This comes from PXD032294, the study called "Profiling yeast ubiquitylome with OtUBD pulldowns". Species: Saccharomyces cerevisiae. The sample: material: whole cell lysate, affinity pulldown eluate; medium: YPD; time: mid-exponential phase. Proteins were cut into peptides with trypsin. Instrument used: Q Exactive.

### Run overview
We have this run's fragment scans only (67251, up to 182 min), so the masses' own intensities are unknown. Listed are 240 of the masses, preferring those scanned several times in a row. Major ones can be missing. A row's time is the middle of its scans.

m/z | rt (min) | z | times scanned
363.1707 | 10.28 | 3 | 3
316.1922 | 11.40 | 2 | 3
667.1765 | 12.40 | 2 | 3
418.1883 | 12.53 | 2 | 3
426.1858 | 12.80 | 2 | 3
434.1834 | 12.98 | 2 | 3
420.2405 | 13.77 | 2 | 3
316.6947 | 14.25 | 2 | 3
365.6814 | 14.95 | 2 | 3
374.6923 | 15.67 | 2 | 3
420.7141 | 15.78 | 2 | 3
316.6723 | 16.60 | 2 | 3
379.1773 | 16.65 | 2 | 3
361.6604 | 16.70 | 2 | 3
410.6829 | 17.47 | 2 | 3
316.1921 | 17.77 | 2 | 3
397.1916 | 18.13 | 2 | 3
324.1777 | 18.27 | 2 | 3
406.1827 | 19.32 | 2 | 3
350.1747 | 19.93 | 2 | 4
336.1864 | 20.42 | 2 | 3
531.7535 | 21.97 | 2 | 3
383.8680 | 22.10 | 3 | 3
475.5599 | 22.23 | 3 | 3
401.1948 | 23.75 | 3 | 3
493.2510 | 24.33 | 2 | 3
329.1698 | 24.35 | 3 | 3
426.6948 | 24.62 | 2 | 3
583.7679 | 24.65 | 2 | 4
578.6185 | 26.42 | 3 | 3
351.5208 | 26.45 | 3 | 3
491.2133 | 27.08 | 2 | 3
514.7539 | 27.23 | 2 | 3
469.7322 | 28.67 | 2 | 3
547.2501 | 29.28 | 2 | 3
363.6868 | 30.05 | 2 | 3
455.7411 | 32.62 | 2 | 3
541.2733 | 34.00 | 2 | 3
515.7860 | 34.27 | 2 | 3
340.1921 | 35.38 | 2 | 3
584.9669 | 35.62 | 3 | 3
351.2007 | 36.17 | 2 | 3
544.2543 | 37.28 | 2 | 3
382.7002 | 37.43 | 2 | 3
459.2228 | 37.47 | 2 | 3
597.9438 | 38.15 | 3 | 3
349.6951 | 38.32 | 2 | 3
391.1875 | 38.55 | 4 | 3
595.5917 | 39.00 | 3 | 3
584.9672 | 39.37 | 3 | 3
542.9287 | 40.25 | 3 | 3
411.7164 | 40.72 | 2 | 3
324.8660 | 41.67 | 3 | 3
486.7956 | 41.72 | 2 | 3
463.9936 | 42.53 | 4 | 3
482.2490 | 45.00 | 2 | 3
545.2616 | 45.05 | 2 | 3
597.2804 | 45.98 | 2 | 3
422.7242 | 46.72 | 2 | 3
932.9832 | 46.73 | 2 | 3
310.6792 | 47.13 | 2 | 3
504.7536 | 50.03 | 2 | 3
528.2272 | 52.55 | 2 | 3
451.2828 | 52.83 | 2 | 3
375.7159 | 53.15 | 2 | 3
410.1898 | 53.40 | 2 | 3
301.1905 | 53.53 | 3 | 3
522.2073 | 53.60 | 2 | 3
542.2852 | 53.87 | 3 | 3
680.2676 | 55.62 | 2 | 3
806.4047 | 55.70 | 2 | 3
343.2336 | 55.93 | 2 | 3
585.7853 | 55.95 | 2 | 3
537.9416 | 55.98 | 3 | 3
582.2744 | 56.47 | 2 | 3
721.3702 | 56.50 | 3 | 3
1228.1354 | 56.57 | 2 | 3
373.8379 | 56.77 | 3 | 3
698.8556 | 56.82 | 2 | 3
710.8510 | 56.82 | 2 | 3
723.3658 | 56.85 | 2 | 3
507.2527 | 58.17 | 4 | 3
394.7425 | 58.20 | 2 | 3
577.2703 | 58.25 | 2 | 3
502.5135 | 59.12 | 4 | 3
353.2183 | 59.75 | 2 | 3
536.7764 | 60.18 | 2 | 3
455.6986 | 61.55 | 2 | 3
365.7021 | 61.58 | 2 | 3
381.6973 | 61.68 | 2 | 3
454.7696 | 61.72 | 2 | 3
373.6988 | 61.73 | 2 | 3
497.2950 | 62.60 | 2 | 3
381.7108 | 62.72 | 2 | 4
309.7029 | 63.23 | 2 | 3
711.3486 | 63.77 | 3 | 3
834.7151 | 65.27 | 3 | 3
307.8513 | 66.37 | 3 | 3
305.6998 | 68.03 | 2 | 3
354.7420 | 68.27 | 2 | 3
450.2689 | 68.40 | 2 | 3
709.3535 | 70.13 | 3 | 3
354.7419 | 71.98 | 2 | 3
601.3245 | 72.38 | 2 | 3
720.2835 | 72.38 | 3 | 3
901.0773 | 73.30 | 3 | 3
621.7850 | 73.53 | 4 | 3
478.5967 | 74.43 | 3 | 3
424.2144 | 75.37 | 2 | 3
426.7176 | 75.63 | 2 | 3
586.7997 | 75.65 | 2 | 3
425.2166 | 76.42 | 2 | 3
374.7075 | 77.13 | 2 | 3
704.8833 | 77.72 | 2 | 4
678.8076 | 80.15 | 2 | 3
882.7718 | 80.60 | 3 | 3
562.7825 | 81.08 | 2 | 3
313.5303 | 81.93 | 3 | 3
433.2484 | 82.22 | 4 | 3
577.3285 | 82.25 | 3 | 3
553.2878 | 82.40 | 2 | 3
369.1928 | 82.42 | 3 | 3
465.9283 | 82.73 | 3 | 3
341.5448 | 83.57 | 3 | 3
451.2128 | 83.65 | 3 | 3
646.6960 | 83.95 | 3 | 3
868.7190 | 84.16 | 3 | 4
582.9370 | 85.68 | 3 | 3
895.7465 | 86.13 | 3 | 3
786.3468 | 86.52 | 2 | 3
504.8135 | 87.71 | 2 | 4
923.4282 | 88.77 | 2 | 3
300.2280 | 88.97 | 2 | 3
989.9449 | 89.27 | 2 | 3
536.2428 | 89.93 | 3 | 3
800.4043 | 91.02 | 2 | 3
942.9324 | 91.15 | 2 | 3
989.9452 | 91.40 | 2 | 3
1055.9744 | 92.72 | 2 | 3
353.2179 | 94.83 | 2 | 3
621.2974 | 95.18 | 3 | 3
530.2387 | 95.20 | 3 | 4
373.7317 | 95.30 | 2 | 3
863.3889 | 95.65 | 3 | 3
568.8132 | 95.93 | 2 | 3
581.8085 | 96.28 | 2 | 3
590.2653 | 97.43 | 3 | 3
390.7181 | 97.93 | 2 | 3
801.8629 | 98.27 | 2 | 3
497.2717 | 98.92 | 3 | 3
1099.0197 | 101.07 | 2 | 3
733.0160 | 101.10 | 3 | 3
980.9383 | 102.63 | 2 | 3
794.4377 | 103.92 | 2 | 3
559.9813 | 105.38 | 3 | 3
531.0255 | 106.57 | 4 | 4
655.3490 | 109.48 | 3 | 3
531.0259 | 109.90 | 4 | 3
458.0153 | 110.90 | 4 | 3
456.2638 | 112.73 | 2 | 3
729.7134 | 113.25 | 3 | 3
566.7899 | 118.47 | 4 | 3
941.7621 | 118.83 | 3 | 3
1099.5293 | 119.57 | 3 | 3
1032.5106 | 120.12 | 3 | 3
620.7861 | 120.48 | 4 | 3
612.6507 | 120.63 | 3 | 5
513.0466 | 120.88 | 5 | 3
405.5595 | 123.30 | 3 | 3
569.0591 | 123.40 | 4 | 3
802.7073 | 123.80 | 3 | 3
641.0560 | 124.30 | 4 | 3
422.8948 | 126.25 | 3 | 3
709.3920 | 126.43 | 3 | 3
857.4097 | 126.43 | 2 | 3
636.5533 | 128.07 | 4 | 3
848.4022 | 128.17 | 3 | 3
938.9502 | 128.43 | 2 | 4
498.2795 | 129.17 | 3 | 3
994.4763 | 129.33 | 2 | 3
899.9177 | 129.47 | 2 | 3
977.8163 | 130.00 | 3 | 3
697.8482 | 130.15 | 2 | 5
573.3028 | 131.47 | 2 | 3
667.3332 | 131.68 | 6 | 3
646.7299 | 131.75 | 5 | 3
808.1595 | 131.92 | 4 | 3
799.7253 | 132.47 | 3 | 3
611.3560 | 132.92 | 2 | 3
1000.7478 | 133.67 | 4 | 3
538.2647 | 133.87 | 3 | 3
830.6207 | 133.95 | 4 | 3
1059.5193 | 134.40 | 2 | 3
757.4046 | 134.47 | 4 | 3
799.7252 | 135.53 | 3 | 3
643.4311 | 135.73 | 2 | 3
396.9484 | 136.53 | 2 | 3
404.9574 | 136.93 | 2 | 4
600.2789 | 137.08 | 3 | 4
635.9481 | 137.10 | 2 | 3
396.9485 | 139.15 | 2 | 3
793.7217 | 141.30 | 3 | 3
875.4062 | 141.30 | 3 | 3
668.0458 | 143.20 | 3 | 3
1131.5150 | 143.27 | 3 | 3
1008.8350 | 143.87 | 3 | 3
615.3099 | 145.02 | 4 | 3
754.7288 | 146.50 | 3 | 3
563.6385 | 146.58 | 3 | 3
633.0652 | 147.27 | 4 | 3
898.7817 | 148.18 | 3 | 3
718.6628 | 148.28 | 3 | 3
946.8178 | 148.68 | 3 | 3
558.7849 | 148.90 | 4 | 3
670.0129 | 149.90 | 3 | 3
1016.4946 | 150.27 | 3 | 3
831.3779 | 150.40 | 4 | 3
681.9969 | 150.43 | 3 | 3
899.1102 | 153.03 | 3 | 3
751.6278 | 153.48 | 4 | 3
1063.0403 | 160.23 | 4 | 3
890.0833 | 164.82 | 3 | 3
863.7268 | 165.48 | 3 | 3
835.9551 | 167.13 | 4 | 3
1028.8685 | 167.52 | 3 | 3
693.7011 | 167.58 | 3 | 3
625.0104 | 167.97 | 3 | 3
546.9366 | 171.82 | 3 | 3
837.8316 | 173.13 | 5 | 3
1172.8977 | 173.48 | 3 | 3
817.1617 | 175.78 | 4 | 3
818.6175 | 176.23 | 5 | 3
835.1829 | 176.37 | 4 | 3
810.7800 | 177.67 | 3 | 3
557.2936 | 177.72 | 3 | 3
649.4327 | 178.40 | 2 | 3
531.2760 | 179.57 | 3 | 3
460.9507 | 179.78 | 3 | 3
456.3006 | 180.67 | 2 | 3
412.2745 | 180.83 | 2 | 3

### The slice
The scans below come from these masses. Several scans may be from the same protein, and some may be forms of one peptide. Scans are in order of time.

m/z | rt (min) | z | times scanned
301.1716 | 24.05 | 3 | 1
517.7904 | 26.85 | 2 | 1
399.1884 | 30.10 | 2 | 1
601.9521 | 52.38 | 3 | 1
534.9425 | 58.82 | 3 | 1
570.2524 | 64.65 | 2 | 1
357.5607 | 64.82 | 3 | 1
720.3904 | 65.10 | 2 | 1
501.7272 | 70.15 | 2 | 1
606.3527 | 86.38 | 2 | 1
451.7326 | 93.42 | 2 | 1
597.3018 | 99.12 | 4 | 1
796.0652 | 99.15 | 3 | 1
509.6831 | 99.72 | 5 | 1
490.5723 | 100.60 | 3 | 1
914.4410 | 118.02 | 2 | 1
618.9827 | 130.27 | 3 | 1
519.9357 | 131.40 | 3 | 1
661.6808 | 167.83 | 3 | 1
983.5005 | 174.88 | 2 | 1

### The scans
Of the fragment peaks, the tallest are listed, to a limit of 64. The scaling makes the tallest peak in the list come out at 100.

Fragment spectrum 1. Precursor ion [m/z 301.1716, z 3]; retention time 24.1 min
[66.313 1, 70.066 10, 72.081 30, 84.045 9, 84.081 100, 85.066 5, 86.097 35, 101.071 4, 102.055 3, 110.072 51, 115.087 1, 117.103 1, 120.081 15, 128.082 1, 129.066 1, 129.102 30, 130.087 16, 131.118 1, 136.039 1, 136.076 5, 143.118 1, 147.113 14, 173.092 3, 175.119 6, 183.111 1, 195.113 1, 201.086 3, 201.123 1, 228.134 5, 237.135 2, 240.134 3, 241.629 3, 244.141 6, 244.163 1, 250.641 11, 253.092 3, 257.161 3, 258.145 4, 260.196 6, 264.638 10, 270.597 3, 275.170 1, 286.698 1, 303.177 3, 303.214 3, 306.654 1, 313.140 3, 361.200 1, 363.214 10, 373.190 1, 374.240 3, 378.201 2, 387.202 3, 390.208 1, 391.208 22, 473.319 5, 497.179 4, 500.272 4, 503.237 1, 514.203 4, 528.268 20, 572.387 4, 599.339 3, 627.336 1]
Matched peaks: y1 = 147.113, y2 = 275.170, y3 = 374.240, b2 = 244.141, b3 = 391.208, b4 = 528.268, b4(2+) = 264.638, b5 = 627.336, b6(2+) = 378.201, y1-H2O = 129.102, y1-NH3 = 130.087, y2-H2O = 257.161, y2-NH3 = 258.145, a3 = 363.214, a4 = 500.272, a5 = 599.339, int(VQ) = 228.134, int(HV) = 237.135, imm V = 72.081, imm Q-NH3 = 84.045, imm K-NH3 = 84.081, imm Q = 101.071, imm H = 110.072, imm F = 120.081
Leading candidate: RSFHVQK
Confidence: 99%
Protein: Large ribosomal subunit protein eL37A (RPL37A, P49166) (or a close relative)

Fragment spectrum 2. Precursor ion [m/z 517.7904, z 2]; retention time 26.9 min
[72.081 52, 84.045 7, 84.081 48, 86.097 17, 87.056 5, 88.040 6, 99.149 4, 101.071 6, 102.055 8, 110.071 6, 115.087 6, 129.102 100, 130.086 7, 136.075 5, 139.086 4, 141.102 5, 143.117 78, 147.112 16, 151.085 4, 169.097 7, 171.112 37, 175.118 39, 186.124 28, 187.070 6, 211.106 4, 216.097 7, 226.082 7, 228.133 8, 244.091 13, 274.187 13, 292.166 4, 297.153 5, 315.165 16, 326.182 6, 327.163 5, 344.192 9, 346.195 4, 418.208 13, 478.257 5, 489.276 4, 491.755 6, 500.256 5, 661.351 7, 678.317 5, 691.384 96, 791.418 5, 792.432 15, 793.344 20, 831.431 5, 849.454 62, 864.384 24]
Matched peaks: y1 = 175.118, y6 = 691.384, y6(2+) = 346.195, y7 = 792.432, y8 = 849.454, y9(2+) = 489.276, b2 = 186.124, b4 = 344.192, b2-NH3 = 169.097, b4-H2O = 326.182, b4-NH3 = 327.163, imm K-NH3 = 84.081
Leading candidate: GKGTPSFGKR
Confidence: 90%
Protein: Large ribosomal subunit protein eL37A (RPL37A, P49166) (or a close relative)

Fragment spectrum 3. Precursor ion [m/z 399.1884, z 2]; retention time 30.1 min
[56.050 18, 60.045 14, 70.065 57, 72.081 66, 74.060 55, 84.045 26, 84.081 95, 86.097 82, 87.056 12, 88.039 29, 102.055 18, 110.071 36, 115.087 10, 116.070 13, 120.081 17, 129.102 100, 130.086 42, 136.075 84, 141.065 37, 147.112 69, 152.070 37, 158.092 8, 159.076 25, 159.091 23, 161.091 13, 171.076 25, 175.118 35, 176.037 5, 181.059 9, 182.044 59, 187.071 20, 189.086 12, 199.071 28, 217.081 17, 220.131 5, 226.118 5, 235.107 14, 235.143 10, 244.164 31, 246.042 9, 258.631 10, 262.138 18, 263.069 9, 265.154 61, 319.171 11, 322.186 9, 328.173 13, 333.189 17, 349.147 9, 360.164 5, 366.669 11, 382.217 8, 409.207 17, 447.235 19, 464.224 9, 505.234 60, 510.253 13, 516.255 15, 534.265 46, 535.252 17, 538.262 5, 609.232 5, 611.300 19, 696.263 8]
Matched peaks: y1 = 147.112, y2 = 262.138, y3 = 409.207, y4 = 510.253, y5 = 611.300, b2 = 187.071, y1-H2O = 129.102, y1-NH3 = 130.086, a2 = 159.076, imm T = 74.060, imm K-NH3 = 84.081, imm D = 88.039, imm F = 120.081
Leading candidate: ADTTFDK
Confidence: 90%
Protein: GPI ethanolamine phosphate transferase 1 (MCD4, P36051)

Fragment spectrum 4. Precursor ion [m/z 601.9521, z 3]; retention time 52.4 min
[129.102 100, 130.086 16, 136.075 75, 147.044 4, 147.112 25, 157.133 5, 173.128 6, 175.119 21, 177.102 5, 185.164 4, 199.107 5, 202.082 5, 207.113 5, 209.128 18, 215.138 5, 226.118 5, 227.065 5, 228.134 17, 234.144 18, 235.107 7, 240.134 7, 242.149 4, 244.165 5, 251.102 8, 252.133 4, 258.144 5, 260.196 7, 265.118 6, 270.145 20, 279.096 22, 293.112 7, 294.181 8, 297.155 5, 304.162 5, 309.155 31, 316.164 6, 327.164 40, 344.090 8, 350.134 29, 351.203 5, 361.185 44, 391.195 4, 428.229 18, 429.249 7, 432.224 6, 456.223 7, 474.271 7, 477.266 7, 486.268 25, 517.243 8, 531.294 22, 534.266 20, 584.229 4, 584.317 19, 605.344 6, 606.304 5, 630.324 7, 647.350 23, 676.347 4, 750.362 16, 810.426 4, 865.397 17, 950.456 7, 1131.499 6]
Matched peaks: y1 = 147.112, y2 = 234.144, y5 = 477.266, y6 = 606.304, y8 = 750.362, b4 = 534.266, b5 = 647.350, y1-H2O = 129.102, y1-NH3 = 130.086, b2-NH3 = 240.134, b3-H2O(2+) = 177.102, b4-NH3 = 517.243, b5-NH3 = 630.324, int(NYI) = 391.195, imm Y = 136.075
Leading candidate: KQNYIYEDGSEGSVSK
Confidence: 99%
Protein: Calcium-channel protein CCH1 (CCH1, P50077)

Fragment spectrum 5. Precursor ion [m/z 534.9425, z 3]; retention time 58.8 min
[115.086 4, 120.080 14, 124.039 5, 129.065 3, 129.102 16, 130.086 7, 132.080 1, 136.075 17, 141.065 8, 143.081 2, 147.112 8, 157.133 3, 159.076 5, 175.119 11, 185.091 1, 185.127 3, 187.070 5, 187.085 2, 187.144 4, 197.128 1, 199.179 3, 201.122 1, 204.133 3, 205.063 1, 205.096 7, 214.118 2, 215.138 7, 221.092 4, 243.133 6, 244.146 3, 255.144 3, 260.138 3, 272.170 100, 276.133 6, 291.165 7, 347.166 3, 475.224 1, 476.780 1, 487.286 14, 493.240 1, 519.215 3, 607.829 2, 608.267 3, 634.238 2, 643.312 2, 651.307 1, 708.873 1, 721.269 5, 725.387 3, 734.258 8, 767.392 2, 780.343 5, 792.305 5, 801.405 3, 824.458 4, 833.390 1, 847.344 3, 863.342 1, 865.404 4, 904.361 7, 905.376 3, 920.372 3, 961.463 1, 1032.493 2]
Matched peaks: y1 = 147.112, y2 = 204.133, y3 = 291.165, y5 = 487.286, y5(2+) = 244.146, y7 = 725.387, y8 = 824.458, y9(2+) = 476.780, y11(2+) = 607.829, y13(2+) = 708.873, b2 = 187.070, y1-H2O = 129.102, y1-NH3 = 130.086, b9-H2O = 961.463, a2 = 159.076, imm F = 120.080
Leading candidate: ADTTFDKVTHPVSGK
Confidence: 99%
Protein: GPI ethanolamine phosphate transferase 1 (MCD4, P36051)

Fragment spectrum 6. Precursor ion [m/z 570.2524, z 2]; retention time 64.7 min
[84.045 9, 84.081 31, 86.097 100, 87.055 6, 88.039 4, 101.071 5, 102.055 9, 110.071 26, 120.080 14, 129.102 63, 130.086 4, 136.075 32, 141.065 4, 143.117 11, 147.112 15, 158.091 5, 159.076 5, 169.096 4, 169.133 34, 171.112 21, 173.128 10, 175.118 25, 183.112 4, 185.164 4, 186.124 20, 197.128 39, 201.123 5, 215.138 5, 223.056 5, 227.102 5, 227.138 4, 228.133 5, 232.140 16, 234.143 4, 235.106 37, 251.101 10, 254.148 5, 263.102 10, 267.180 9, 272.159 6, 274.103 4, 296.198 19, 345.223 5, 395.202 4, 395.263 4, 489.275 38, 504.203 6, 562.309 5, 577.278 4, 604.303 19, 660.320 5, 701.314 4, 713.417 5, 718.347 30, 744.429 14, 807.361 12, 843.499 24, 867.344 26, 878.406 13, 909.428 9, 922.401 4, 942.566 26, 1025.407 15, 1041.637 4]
Matched peaks: y1 = 175.118, y2 = 232.140, y3 = 345.223, y5 = 489.275, y6 = 604.303, y7 = 718.347, y8 = 867.344, y10 = 1025.407, b2 = 171.112, b3 = 272.159, y1-NH3 = 158.091, y7-NH3 = 701.314, y10-H2O(2+) = 504.203, b3-H2O = 254.148, a2 = 143.117, imm L/I = 86.097, imm N = 87.055, imm D = 88.039
Leading candidate: LGTC(+45.99)NDGSLGR as its M+1 isotope
Confidence: 99%
Protein: Calcium-channel protein CCH1 (CCH1, P50077)

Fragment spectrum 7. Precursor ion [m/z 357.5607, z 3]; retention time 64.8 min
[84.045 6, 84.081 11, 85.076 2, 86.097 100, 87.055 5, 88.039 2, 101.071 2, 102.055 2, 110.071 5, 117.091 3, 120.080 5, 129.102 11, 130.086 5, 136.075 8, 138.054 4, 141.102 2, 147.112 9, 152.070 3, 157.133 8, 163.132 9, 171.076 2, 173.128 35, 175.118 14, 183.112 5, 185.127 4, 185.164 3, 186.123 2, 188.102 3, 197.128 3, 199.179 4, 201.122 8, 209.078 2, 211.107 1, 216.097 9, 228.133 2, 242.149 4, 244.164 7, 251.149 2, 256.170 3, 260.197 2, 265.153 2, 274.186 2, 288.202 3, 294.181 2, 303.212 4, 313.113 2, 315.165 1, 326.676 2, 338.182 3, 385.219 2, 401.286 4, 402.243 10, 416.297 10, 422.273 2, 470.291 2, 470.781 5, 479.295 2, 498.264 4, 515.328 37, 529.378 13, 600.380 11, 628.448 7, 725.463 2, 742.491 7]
Matched peaks: y1 = 175.118, y2 = 303.212, y3 = 416.297, y4 = 529.378, y5 = 628.448, y6 = 742.491, y7(2+) = 422.273, y8(2+) = 479.295, b2 = 228.133, y6-NH3 = 725.463, y8-H2O(2+) = 470.291, y8-NH3(2+) = 470.781, b2-NH3 = 211.107, int(TNV) = 315.165, imm K-NH3 = 84.081, imm L/I = 86.097, imm N = 87.055
Leading candidate: LNTNVILKR
Confidence: 99%
Protein: Threonine dehydratase, mitochondrial (ILV1, P00927)

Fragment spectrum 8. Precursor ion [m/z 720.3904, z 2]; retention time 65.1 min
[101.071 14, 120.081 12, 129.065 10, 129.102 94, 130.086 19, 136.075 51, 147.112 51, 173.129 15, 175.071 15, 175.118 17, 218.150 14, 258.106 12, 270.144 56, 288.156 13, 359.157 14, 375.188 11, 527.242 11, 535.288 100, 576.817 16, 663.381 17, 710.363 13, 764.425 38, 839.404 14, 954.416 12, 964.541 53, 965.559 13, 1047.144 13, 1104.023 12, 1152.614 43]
Matched peaks: y1 = 147.112, y2 = 218.150, y5 = 535.288, y6 = 663.381, y7 = 764.425, y9 = 964.541, y11 = 1152.614, y11(2+) = 576.817, b2 = 175.071, b3 = 288.156, b4 = 375.188, y1-H2O = 129.102, y1-NH3 = 130.086, b3-H2O = 270.144, int(GA-CO) = 101.071, int(GA) = 129.065, imm Y = 136.075
Leading candidate: SSLSTSLTKPYGAK
Confidence: 99%
Protein: Calcium-channel protein CCH1 (CCH1, P50077)

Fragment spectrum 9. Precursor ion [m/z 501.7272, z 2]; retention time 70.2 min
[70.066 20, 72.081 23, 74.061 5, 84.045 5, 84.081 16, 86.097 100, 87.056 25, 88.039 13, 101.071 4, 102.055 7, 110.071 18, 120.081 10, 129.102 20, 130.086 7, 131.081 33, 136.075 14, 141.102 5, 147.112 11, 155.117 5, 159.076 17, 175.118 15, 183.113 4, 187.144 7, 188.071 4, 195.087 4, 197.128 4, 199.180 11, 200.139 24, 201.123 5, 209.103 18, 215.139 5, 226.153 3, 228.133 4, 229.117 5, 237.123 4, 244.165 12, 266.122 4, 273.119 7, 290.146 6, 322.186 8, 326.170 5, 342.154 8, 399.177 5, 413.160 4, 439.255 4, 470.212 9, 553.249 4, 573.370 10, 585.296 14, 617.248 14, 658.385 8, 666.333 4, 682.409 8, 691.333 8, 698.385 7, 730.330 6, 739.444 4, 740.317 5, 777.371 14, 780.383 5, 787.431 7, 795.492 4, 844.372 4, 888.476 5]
Matched peaks: y2 = 342.154, y3 = 399.177, y4 = 470.212, y5 = 617.248, y6 = 730.330, y7 = 844.372, b2 = 159.076, b3 = 273.119, y5-CH4SO = 553.249, y6-CH4SO = 666.333, a2 = 131.081, int(AGH) = 266.122, int(M(+15.99)AGH) = 413.160, imm L/I = 86.097, imm N = 87.056, imm H = 110.071
Leading candidate: SANLM(+15.99)AGHW
Confidence: 90%
Protein: Alcohol dehydrogenase 1 (ADH1, P00330)

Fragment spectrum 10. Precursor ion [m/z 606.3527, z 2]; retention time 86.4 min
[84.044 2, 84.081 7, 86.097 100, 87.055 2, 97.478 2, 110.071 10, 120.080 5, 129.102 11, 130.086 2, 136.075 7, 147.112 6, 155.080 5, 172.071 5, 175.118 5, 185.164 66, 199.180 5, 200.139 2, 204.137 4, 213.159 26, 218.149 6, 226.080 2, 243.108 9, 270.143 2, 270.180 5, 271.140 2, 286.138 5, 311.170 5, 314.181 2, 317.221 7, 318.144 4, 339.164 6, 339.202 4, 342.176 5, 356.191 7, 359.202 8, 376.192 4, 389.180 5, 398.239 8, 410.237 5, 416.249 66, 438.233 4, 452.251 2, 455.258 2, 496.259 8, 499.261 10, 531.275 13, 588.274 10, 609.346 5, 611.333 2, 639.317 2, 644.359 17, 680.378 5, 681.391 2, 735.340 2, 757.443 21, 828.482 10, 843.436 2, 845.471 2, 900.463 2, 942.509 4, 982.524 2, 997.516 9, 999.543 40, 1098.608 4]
Matched peaks: y1 = 147.112, y2 = 218.149, y7 = 843.436, y8 = 999.543, y9 = 1098.608, b2 = 213.159, y1-H2O = 129.102, y1-NH3 = 130.086, y2-H2O = 200.139, a2 = 185.164, imm K-NH3 = 84.081, imm L/I = 86.097, imm F = 120.080, imm Y = 136.075
Leading candidate: LVRALFYMAK
Confidence: 98%
Protein: Probable 26S proteasome subunit YTA6 (YTA6, P40328)

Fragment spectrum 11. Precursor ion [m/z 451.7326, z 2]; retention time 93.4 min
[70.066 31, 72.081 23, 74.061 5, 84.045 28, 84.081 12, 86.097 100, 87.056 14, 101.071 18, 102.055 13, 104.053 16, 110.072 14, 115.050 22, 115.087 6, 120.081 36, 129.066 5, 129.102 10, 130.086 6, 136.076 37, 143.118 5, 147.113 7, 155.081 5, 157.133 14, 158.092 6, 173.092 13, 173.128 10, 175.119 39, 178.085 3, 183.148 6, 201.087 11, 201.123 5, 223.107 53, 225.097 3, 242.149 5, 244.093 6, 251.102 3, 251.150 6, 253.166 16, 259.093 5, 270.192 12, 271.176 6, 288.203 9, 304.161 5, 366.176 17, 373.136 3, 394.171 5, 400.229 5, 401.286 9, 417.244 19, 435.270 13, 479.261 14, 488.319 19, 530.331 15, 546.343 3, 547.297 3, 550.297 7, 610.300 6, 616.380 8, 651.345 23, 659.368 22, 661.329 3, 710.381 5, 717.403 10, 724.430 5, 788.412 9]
Matched peaks: y1 = 175.119, y2 = 304.161, y3 = 417.244, y4 = 530.331, y5 = 659.368, y6 = 788.412, b1 = 115.050, b2 = 244.093, b3 = 373.136, y1-NH3 = 158.092, a1 = 87.056, imm E-H2O = 84.045, imm L/I = 86.097, imm E = 102.055
Leading candidate: (+43.01)-AEEILER
Confidence: 90%
Protein: Large ribosomal subunit protein uL5A (RPL11A, P0C0W9) (or a close relative)

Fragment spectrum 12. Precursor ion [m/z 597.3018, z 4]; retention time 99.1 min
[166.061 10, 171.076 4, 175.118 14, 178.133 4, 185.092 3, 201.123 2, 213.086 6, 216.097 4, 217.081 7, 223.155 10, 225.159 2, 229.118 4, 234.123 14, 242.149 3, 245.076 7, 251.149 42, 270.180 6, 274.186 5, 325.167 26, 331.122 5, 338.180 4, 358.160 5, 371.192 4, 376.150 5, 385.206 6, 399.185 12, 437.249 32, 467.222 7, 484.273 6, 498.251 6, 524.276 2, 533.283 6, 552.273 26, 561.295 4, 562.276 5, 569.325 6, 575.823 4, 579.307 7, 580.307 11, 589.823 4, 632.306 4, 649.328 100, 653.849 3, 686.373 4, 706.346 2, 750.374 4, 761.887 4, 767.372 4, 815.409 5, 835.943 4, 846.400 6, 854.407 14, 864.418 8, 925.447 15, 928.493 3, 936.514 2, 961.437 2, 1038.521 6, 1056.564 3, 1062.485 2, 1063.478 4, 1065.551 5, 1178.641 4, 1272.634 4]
Matched peaks: y1 = 175.118, y2 = 274.186, y3 = 437.249, y4 = 552.273, y5 = 649.328, y5(2+) = 325.167, y6 = 750.374, y7 = 864.418, b2 = 251.149, b3 = 338.180, b4 = 467.222, b5 = 580.307, b8 = 936.514, b9 = 1065.551, b9(2+) = 533.283, b10 = 1178.641, b10(2+) = 589.823, b11(2+) = 653.849, b13(2+) = 761.887, y5-NH3 = 632.306, y7-H2O = 846.400, y8-H2O = 961.437, y9-H2O = 1062.485, b9-H2O(2+) = 524.276, a2 = 223.155, int(PD-CO) = 185.092, int(LD-CO) = 201.123, int(PD) = 213.086, int(NT) = 216.097, int(SE) = 217.081, int(LD) = 229.118, int(LQ) = 242.149, int(DE) = 245.076, int(TDN) = 331.122, int(LDE) = 358.160, int(ELQ) = 371.192, int(PDY) = 376.150
Leading candidate: LHSELKLDELQTDNTPDYVR
Confidence: 99%
Protein: Threonine dehydratase, mitochondrial (ILV1, P00927)

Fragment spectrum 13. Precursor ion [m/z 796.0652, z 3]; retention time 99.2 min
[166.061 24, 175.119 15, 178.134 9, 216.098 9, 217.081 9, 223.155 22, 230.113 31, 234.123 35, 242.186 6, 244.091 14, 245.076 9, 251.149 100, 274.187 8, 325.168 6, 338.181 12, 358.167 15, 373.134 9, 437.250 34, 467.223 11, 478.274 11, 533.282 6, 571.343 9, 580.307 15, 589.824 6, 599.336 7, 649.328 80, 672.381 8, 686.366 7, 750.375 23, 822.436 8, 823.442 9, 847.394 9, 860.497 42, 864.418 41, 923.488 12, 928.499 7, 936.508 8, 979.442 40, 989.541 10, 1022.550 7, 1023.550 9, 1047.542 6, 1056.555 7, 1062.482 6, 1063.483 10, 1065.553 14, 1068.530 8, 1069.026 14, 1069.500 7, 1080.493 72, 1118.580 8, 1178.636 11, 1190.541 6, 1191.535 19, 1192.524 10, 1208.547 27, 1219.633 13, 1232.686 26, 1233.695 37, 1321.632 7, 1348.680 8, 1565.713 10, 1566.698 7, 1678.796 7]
The same neutral mass as scan 12, at another charge and at about the same time. Shared peaks include scan 12's b10(2+), y1, y2, y3, y5, y5(2+), y6 and y7.
Matched peaks: y1 = 175.119, y2 = 274.187, y3 = 437.250, y5 = 649.328, y5(2+) = 325.168, y6 = 750.375, y7 = 864.418, y8 = 979.442, y9 = 1080.493, y10 = 1208.547, y11 = 1321.632, y13 = 1565.713, y14 = 1678.796, y18(2+) = 1068.530, b2 = 251.149, b3 = 338.181, b4 = 467.223, b5 = 580.307, b8 = 936.508, b9 = 1065.553, b9(2+) = 533.282, b10 = 1178.636, b10(2+) = 589.824, y7-NH3 = 847.394, y9-H2O = 1062.482, y10-H2O = 1190.541, y10-NH3 = 1191.535, b9-H2O = 1047.542, a2 = 223.155, int(NT) = 216.098, int(SE) = 217.081, int(QT) = 230.113, int(LK) = 242.186, int(DE) = 245.076, y18(2+) iso1 = 1069.026
Leading candidate: LHSELKLDELQTDNTPDYVR
Confidence: 99%
Protein: Threonine dehydratase, mitochondrial (ILV1, P00927)

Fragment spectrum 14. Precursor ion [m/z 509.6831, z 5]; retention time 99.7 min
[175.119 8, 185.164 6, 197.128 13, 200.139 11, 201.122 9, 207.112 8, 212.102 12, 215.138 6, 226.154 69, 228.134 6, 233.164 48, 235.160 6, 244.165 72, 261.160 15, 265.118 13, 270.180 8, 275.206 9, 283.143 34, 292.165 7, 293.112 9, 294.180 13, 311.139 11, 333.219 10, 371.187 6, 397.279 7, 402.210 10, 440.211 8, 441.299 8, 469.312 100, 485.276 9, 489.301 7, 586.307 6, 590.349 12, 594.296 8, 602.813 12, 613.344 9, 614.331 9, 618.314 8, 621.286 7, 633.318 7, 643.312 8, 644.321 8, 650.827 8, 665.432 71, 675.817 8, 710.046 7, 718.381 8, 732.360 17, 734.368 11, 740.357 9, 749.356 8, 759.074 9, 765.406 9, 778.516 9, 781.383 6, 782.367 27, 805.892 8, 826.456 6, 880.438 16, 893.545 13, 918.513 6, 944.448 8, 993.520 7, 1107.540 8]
Matched peaks: y2 = 244.165, y4 = 469.312, y4(2+) = 235.160, y6 = 665.432, y6(2+) = 333.219, y7 = 778.516, y8 = 893.545, y16(2+) = 918.513, y18(3+) = 710.046, y19(3+) = 759.074, b3 = 270.180, y2-H2O = 226.154, int(PVP) = 294.180
Leading candidate: GVIFYESHGKLEYKDIPVPKPK
Confidence: 90%
Protein: Alcohol dehydrogenase 1 (ADH1, P00330)

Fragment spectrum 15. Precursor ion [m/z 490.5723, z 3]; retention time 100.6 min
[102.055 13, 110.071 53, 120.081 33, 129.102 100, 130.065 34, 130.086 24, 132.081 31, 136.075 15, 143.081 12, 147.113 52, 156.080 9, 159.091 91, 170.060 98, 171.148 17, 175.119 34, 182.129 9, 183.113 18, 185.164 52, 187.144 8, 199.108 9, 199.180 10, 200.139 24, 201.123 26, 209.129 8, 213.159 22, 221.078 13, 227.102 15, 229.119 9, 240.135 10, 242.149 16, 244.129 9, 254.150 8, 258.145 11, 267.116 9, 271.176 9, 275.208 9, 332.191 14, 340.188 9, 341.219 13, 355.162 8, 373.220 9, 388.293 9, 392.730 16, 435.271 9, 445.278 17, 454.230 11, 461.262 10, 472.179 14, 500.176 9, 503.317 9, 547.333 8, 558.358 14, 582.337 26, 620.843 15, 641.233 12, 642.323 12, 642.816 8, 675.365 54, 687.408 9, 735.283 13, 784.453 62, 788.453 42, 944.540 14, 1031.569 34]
Matched peaks: y1 = 147.113, y3 = 332.191, y4 = 445.278, y5 = 558.358, y6 = 687.408, y7 = 784.453, y7(2+) = 392.730, y8(2+) = 461.262, y11(2+) = 642.323, y1-H2O = 129.102, y1-NH3 = 130.086, y2-NH3 = 258.145, y5-NH3(2+) = 271.176, int(PEI) = 340.188, int(C(+45.99)VNH) = 500.176, imm E = 102.055, imm H = 110.071, imm W = 159.091
Leading candidate: WC(+45.99)VNHPEILGQK
Confidence: 99%
Protein: Putative RNA-binding protein involved in heterochromatin assembly (NRP1, P32770)

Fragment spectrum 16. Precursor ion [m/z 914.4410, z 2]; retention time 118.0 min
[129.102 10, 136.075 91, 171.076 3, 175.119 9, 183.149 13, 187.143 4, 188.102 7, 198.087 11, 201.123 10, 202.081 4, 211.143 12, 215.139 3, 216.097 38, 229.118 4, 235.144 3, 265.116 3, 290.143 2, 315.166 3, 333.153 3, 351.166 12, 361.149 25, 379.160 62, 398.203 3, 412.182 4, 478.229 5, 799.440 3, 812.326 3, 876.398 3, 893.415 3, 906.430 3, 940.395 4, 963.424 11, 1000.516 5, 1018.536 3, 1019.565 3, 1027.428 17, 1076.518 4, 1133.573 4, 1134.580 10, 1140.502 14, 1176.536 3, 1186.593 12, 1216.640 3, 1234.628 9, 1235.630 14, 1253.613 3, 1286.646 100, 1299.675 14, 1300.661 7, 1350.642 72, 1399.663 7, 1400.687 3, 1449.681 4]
Matched peaks: y1 = 175.119, y2 = 290.143, y6 = 812.326, y8 = 940.395, y9 = 1027.428, y10 = 1140.502, y11 = 1253.613, y12 = 1350.642, b2 = 216.097, b3 = 379.160, b4 = 478.229, y8-CH4SO = 876.398, y9-CH4SO = 963.424, y12-CH4SO = 1286.646, b2-H2O = 198.087, b3-H2O = 361.149, a2 = 188.102, a3 = 351.166, int(PI-CO) = 183.149, int(LS) = 201.123, int(PI) = 211.143, int(TY) = 265.116, imm Y = 136.075
Leading candidate: NTYVPILSGANM(+15.99)NFDR
Confidence: 99%
Protein: Threonine dehydratase, mitochondrial (ILV1, P00927)

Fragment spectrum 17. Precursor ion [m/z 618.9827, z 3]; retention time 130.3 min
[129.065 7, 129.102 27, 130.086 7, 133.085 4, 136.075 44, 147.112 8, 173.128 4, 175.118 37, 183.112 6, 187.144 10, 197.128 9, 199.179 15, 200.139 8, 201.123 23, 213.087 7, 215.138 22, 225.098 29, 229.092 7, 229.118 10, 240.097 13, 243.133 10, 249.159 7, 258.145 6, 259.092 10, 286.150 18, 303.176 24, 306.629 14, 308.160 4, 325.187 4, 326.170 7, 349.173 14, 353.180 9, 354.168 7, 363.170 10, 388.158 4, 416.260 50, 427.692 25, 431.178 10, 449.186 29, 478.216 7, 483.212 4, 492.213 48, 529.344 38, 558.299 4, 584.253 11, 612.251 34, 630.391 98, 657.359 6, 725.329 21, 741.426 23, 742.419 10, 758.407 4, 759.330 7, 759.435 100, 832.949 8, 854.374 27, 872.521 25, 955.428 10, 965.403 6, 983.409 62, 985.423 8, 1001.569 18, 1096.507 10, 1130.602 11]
Matched peaks: y1 = 175.118, y2 = 303.176, y3 = 416.260, y4 = 529.344, y5 = 630.391, y6 = 759.435, y7 = 872.521, y8 = 1001.569, y9 = 1130.602, b2 = 225.098, b4 = 449.186, b5 = 612.251, b5(2+) = 306.629, b6 = 725.329, b6(2+) = 363.170, b7 = 854.374, b7(2+) = 427.692, b8 = 983.409, b8(2+) = 492.213, b9 = 1096.507, y2-NH3 = 286.150, y6-H2O = 741.426, b4-H2O = 431.178, b6-H2O(2+) = 354.168, b8-H2O = 965.403, b8-H2O(2+) = 483.212, a5 = 584.253, a8 = 955.428, int(TL-CO) = 187.144, int(TL-H2O) = 197.128, int(TL) = 215.138, int(LE) = 243.133, int(EE) = 259.092, int(SHY) = 388.158, imm Y = 136.075
Leading candidate: SHSHYLEEIETLIQR
Confidence: 99%
Protein: GPI ethanolamine phosphate transferase 1 (MCD4, P36051)

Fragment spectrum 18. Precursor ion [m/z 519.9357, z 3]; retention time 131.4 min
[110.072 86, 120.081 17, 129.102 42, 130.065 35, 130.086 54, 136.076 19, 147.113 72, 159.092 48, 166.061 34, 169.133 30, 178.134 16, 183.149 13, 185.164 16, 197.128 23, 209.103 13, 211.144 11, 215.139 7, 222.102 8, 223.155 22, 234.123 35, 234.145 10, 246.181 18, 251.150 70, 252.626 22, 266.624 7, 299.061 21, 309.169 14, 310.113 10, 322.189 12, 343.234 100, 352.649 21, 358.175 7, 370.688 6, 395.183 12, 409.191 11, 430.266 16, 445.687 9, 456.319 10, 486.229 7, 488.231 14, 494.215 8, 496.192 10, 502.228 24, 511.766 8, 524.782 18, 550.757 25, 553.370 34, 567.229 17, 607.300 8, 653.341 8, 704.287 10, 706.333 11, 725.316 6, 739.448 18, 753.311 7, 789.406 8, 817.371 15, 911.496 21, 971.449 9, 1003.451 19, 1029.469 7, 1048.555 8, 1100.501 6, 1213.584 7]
Matched peaks: y1 = 147.113, b2 = 251.150, b3 = 322.189, b7 = 817.371, b7(2+) = 409.191, b8 = 1003.451, b8(2+) = 502.228, b9 = 1100.501, b9(2+) = 550.757, b10 = 1213.584, b10(2+) = 607.300, y1-H2O = 129.102, y1-NH3 = 130.086, a2 = 223.155, int(HGD) = 310.113, int(HAW) = 395.183, int(WHGD) = 496.192, imm H = 110.072, imm W = 159.092
Leading candidate: LHAWHGDWPLPTK
Confidence: 99%
Protein: a variant or close relative of Alcohol dehydrogenase 1 (ADH1, P00330)

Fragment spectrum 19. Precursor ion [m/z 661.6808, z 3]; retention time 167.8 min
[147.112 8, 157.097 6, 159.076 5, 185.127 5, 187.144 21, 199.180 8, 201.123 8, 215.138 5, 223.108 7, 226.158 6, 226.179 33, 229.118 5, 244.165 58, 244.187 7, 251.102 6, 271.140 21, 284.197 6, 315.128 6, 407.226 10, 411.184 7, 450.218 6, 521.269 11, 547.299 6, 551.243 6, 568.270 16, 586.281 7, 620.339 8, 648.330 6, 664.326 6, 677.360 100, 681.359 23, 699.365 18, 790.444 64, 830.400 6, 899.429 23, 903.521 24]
Matched peaks: y1 = 147.112, y2 = 244.165, y3 = 407.226, y4 = 521.269, y5 = 620.339, y6 = 677.360, y7 = 790.444, y8 = 903.521, b3 = 315.128, b6 = 586.281, b7 = 699.365, b8 = 830.400, b4-NH3 = 411.184, b6-H2O = 568.270, b7-H2O = 681.359, b9-H2O = 899.429, int(GV) = 157.097, int(AS) = 159.076, int(IA) = 185.127, int(SL) = 201.123, int(SY-CO) = 223.108, int(DI) = 229.118, int(SY) = 251.102, int(GVN) = 271.140, int(LIG) = 284.197
Leading candidate: QADIASLMSYLIGVNYPK
Confidence: 99%
Protein: GPI ethanolamine phosphate transferase 1 (MCD4, P36051)

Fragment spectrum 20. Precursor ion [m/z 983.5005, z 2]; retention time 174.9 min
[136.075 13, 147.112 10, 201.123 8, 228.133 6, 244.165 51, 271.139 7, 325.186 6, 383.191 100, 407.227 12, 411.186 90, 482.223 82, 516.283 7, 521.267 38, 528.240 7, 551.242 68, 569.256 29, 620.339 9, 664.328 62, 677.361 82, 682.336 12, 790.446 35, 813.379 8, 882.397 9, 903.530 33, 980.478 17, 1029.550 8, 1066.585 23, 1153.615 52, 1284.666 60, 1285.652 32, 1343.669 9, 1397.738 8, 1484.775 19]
Relative to scan 19, this peptide measures about 17.03 Da lighter. The peaks in common include scan 19's y1, y2, y3, y4, y5, y6, y7 and y8. Shifted by that mass: that scan's b6 to 569.256, b7 to 682.336, b8 to 813.379.
Matched peaks: y1 = 147.112, y2 = 244.165, y3 = 407.227, y4 = 521.267, y5 = 620.339, y6 = 677.361, y7 = 790.446, y8 = 903.530, y9 = 1066.585, y10 = 1153.615, y11 = 1284.666, y12 = 1397.738, y13 = 1484.775, b4 = 411.186, b5 = 482.223, b6 = 569.256, b7 = 682.336, b8 = 813.379, b6-H2O = 551.242, b7-H2O = 664.328, b9-H2O = 882.397, a4 = 383.191, int(SL) = 201.123, int(GVN) = 271.139, imm Y = 136.075
Leading candidate: (-17.03)-QADIASLMSYLIGVNYPK
Confidence: 99%
Protein: GPI ethanolamine phosphate transferase 1 (MCD4, P36051)

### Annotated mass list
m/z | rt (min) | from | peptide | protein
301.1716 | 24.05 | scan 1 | RSFHVQK | RPL37A (or a close relative)
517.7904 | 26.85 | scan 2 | GKGTPSFGKR | RPL37A (or a close relative)
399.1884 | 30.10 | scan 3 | ADTTFDK | MCD4
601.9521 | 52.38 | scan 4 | KQNYIYEDGSEGSVSK | CCH1
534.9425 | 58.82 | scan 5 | ADTTFDKVTHPVSGK | MCD4
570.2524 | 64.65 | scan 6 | LGTC(+45.99)NDGSLGR as its M+1 isotope | CCH1
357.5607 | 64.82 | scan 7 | LNTNVILKR | ILV1
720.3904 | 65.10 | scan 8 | SSLSTSLTKPYGAK | CCH1
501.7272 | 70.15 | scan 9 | SANLM(+15.99)AGHW | ADH1
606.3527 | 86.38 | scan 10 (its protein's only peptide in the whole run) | LVRALFYMAK | YTA6 (rests on one peptide)
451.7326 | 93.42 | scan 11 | (+43.01)-AEEILER | RPL11A (or a close relative)
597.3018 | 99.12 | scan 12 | LHSELKLDELQTDNTPDYVR | ILV1
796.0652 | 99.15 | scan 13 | LHSELKLDELQTDNTPDYVR | ILV1
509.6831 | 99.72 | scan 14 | GVIFYESHGKLEYKDIPVPKPK | ADH1
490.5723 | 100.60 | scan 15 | WC(+45.99)VNHPEILGQK | NRP1
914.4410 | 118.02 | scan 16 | NTYVPILSGANM(+15.99)NFDR | ILV1
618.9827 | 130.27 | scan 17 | SHSHYLEEIETLIQR | MCD4
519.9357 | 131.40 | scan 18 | LHAWHGDWPLPTK | a variant or close relative of ADH1
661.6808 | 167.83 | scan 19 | QADIASLMSYLIGVNYPK | MCD4
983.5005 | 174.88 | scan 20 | (-17.03)-QADIASLMSYLIGVNYPK | MCD4

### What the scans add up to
- Scans 1 and 2: 2 peptides of Large ribosomal subunit protein eL37A (RPL37A, P49166). These scans cover residues 2-11 and 25-31 of its 88 residues. Each could also come from a close relative.
- Scans 3, 5, 17, 19 and 20: 4 peptides of GPI ethanolamine phosphate transferase 1 (MCD4, P36051). These scans cover residues 61-75, 329-346 and 403-417 of its 919 residues.
- Scans 4, 6 and 8: 3 peptides of Calcium-channel protein CCH1 (CCH1, P50077). These scans cover residues 464-477, 617-632 and 1366-1376 of its 2039 residues.
- Scans 7, 12, 13 and 16: 3 peptides of Threonine dehydratase, mitochondrial (ILV1, P00927). These scans cover residues 46-65, 91-99 and 362-377 of its 576 residues.
- Scans 9, 14 and 18: 3 peptides of Alcohol dehydrogenase 1 (ADH1, P00330) or of its close relatives.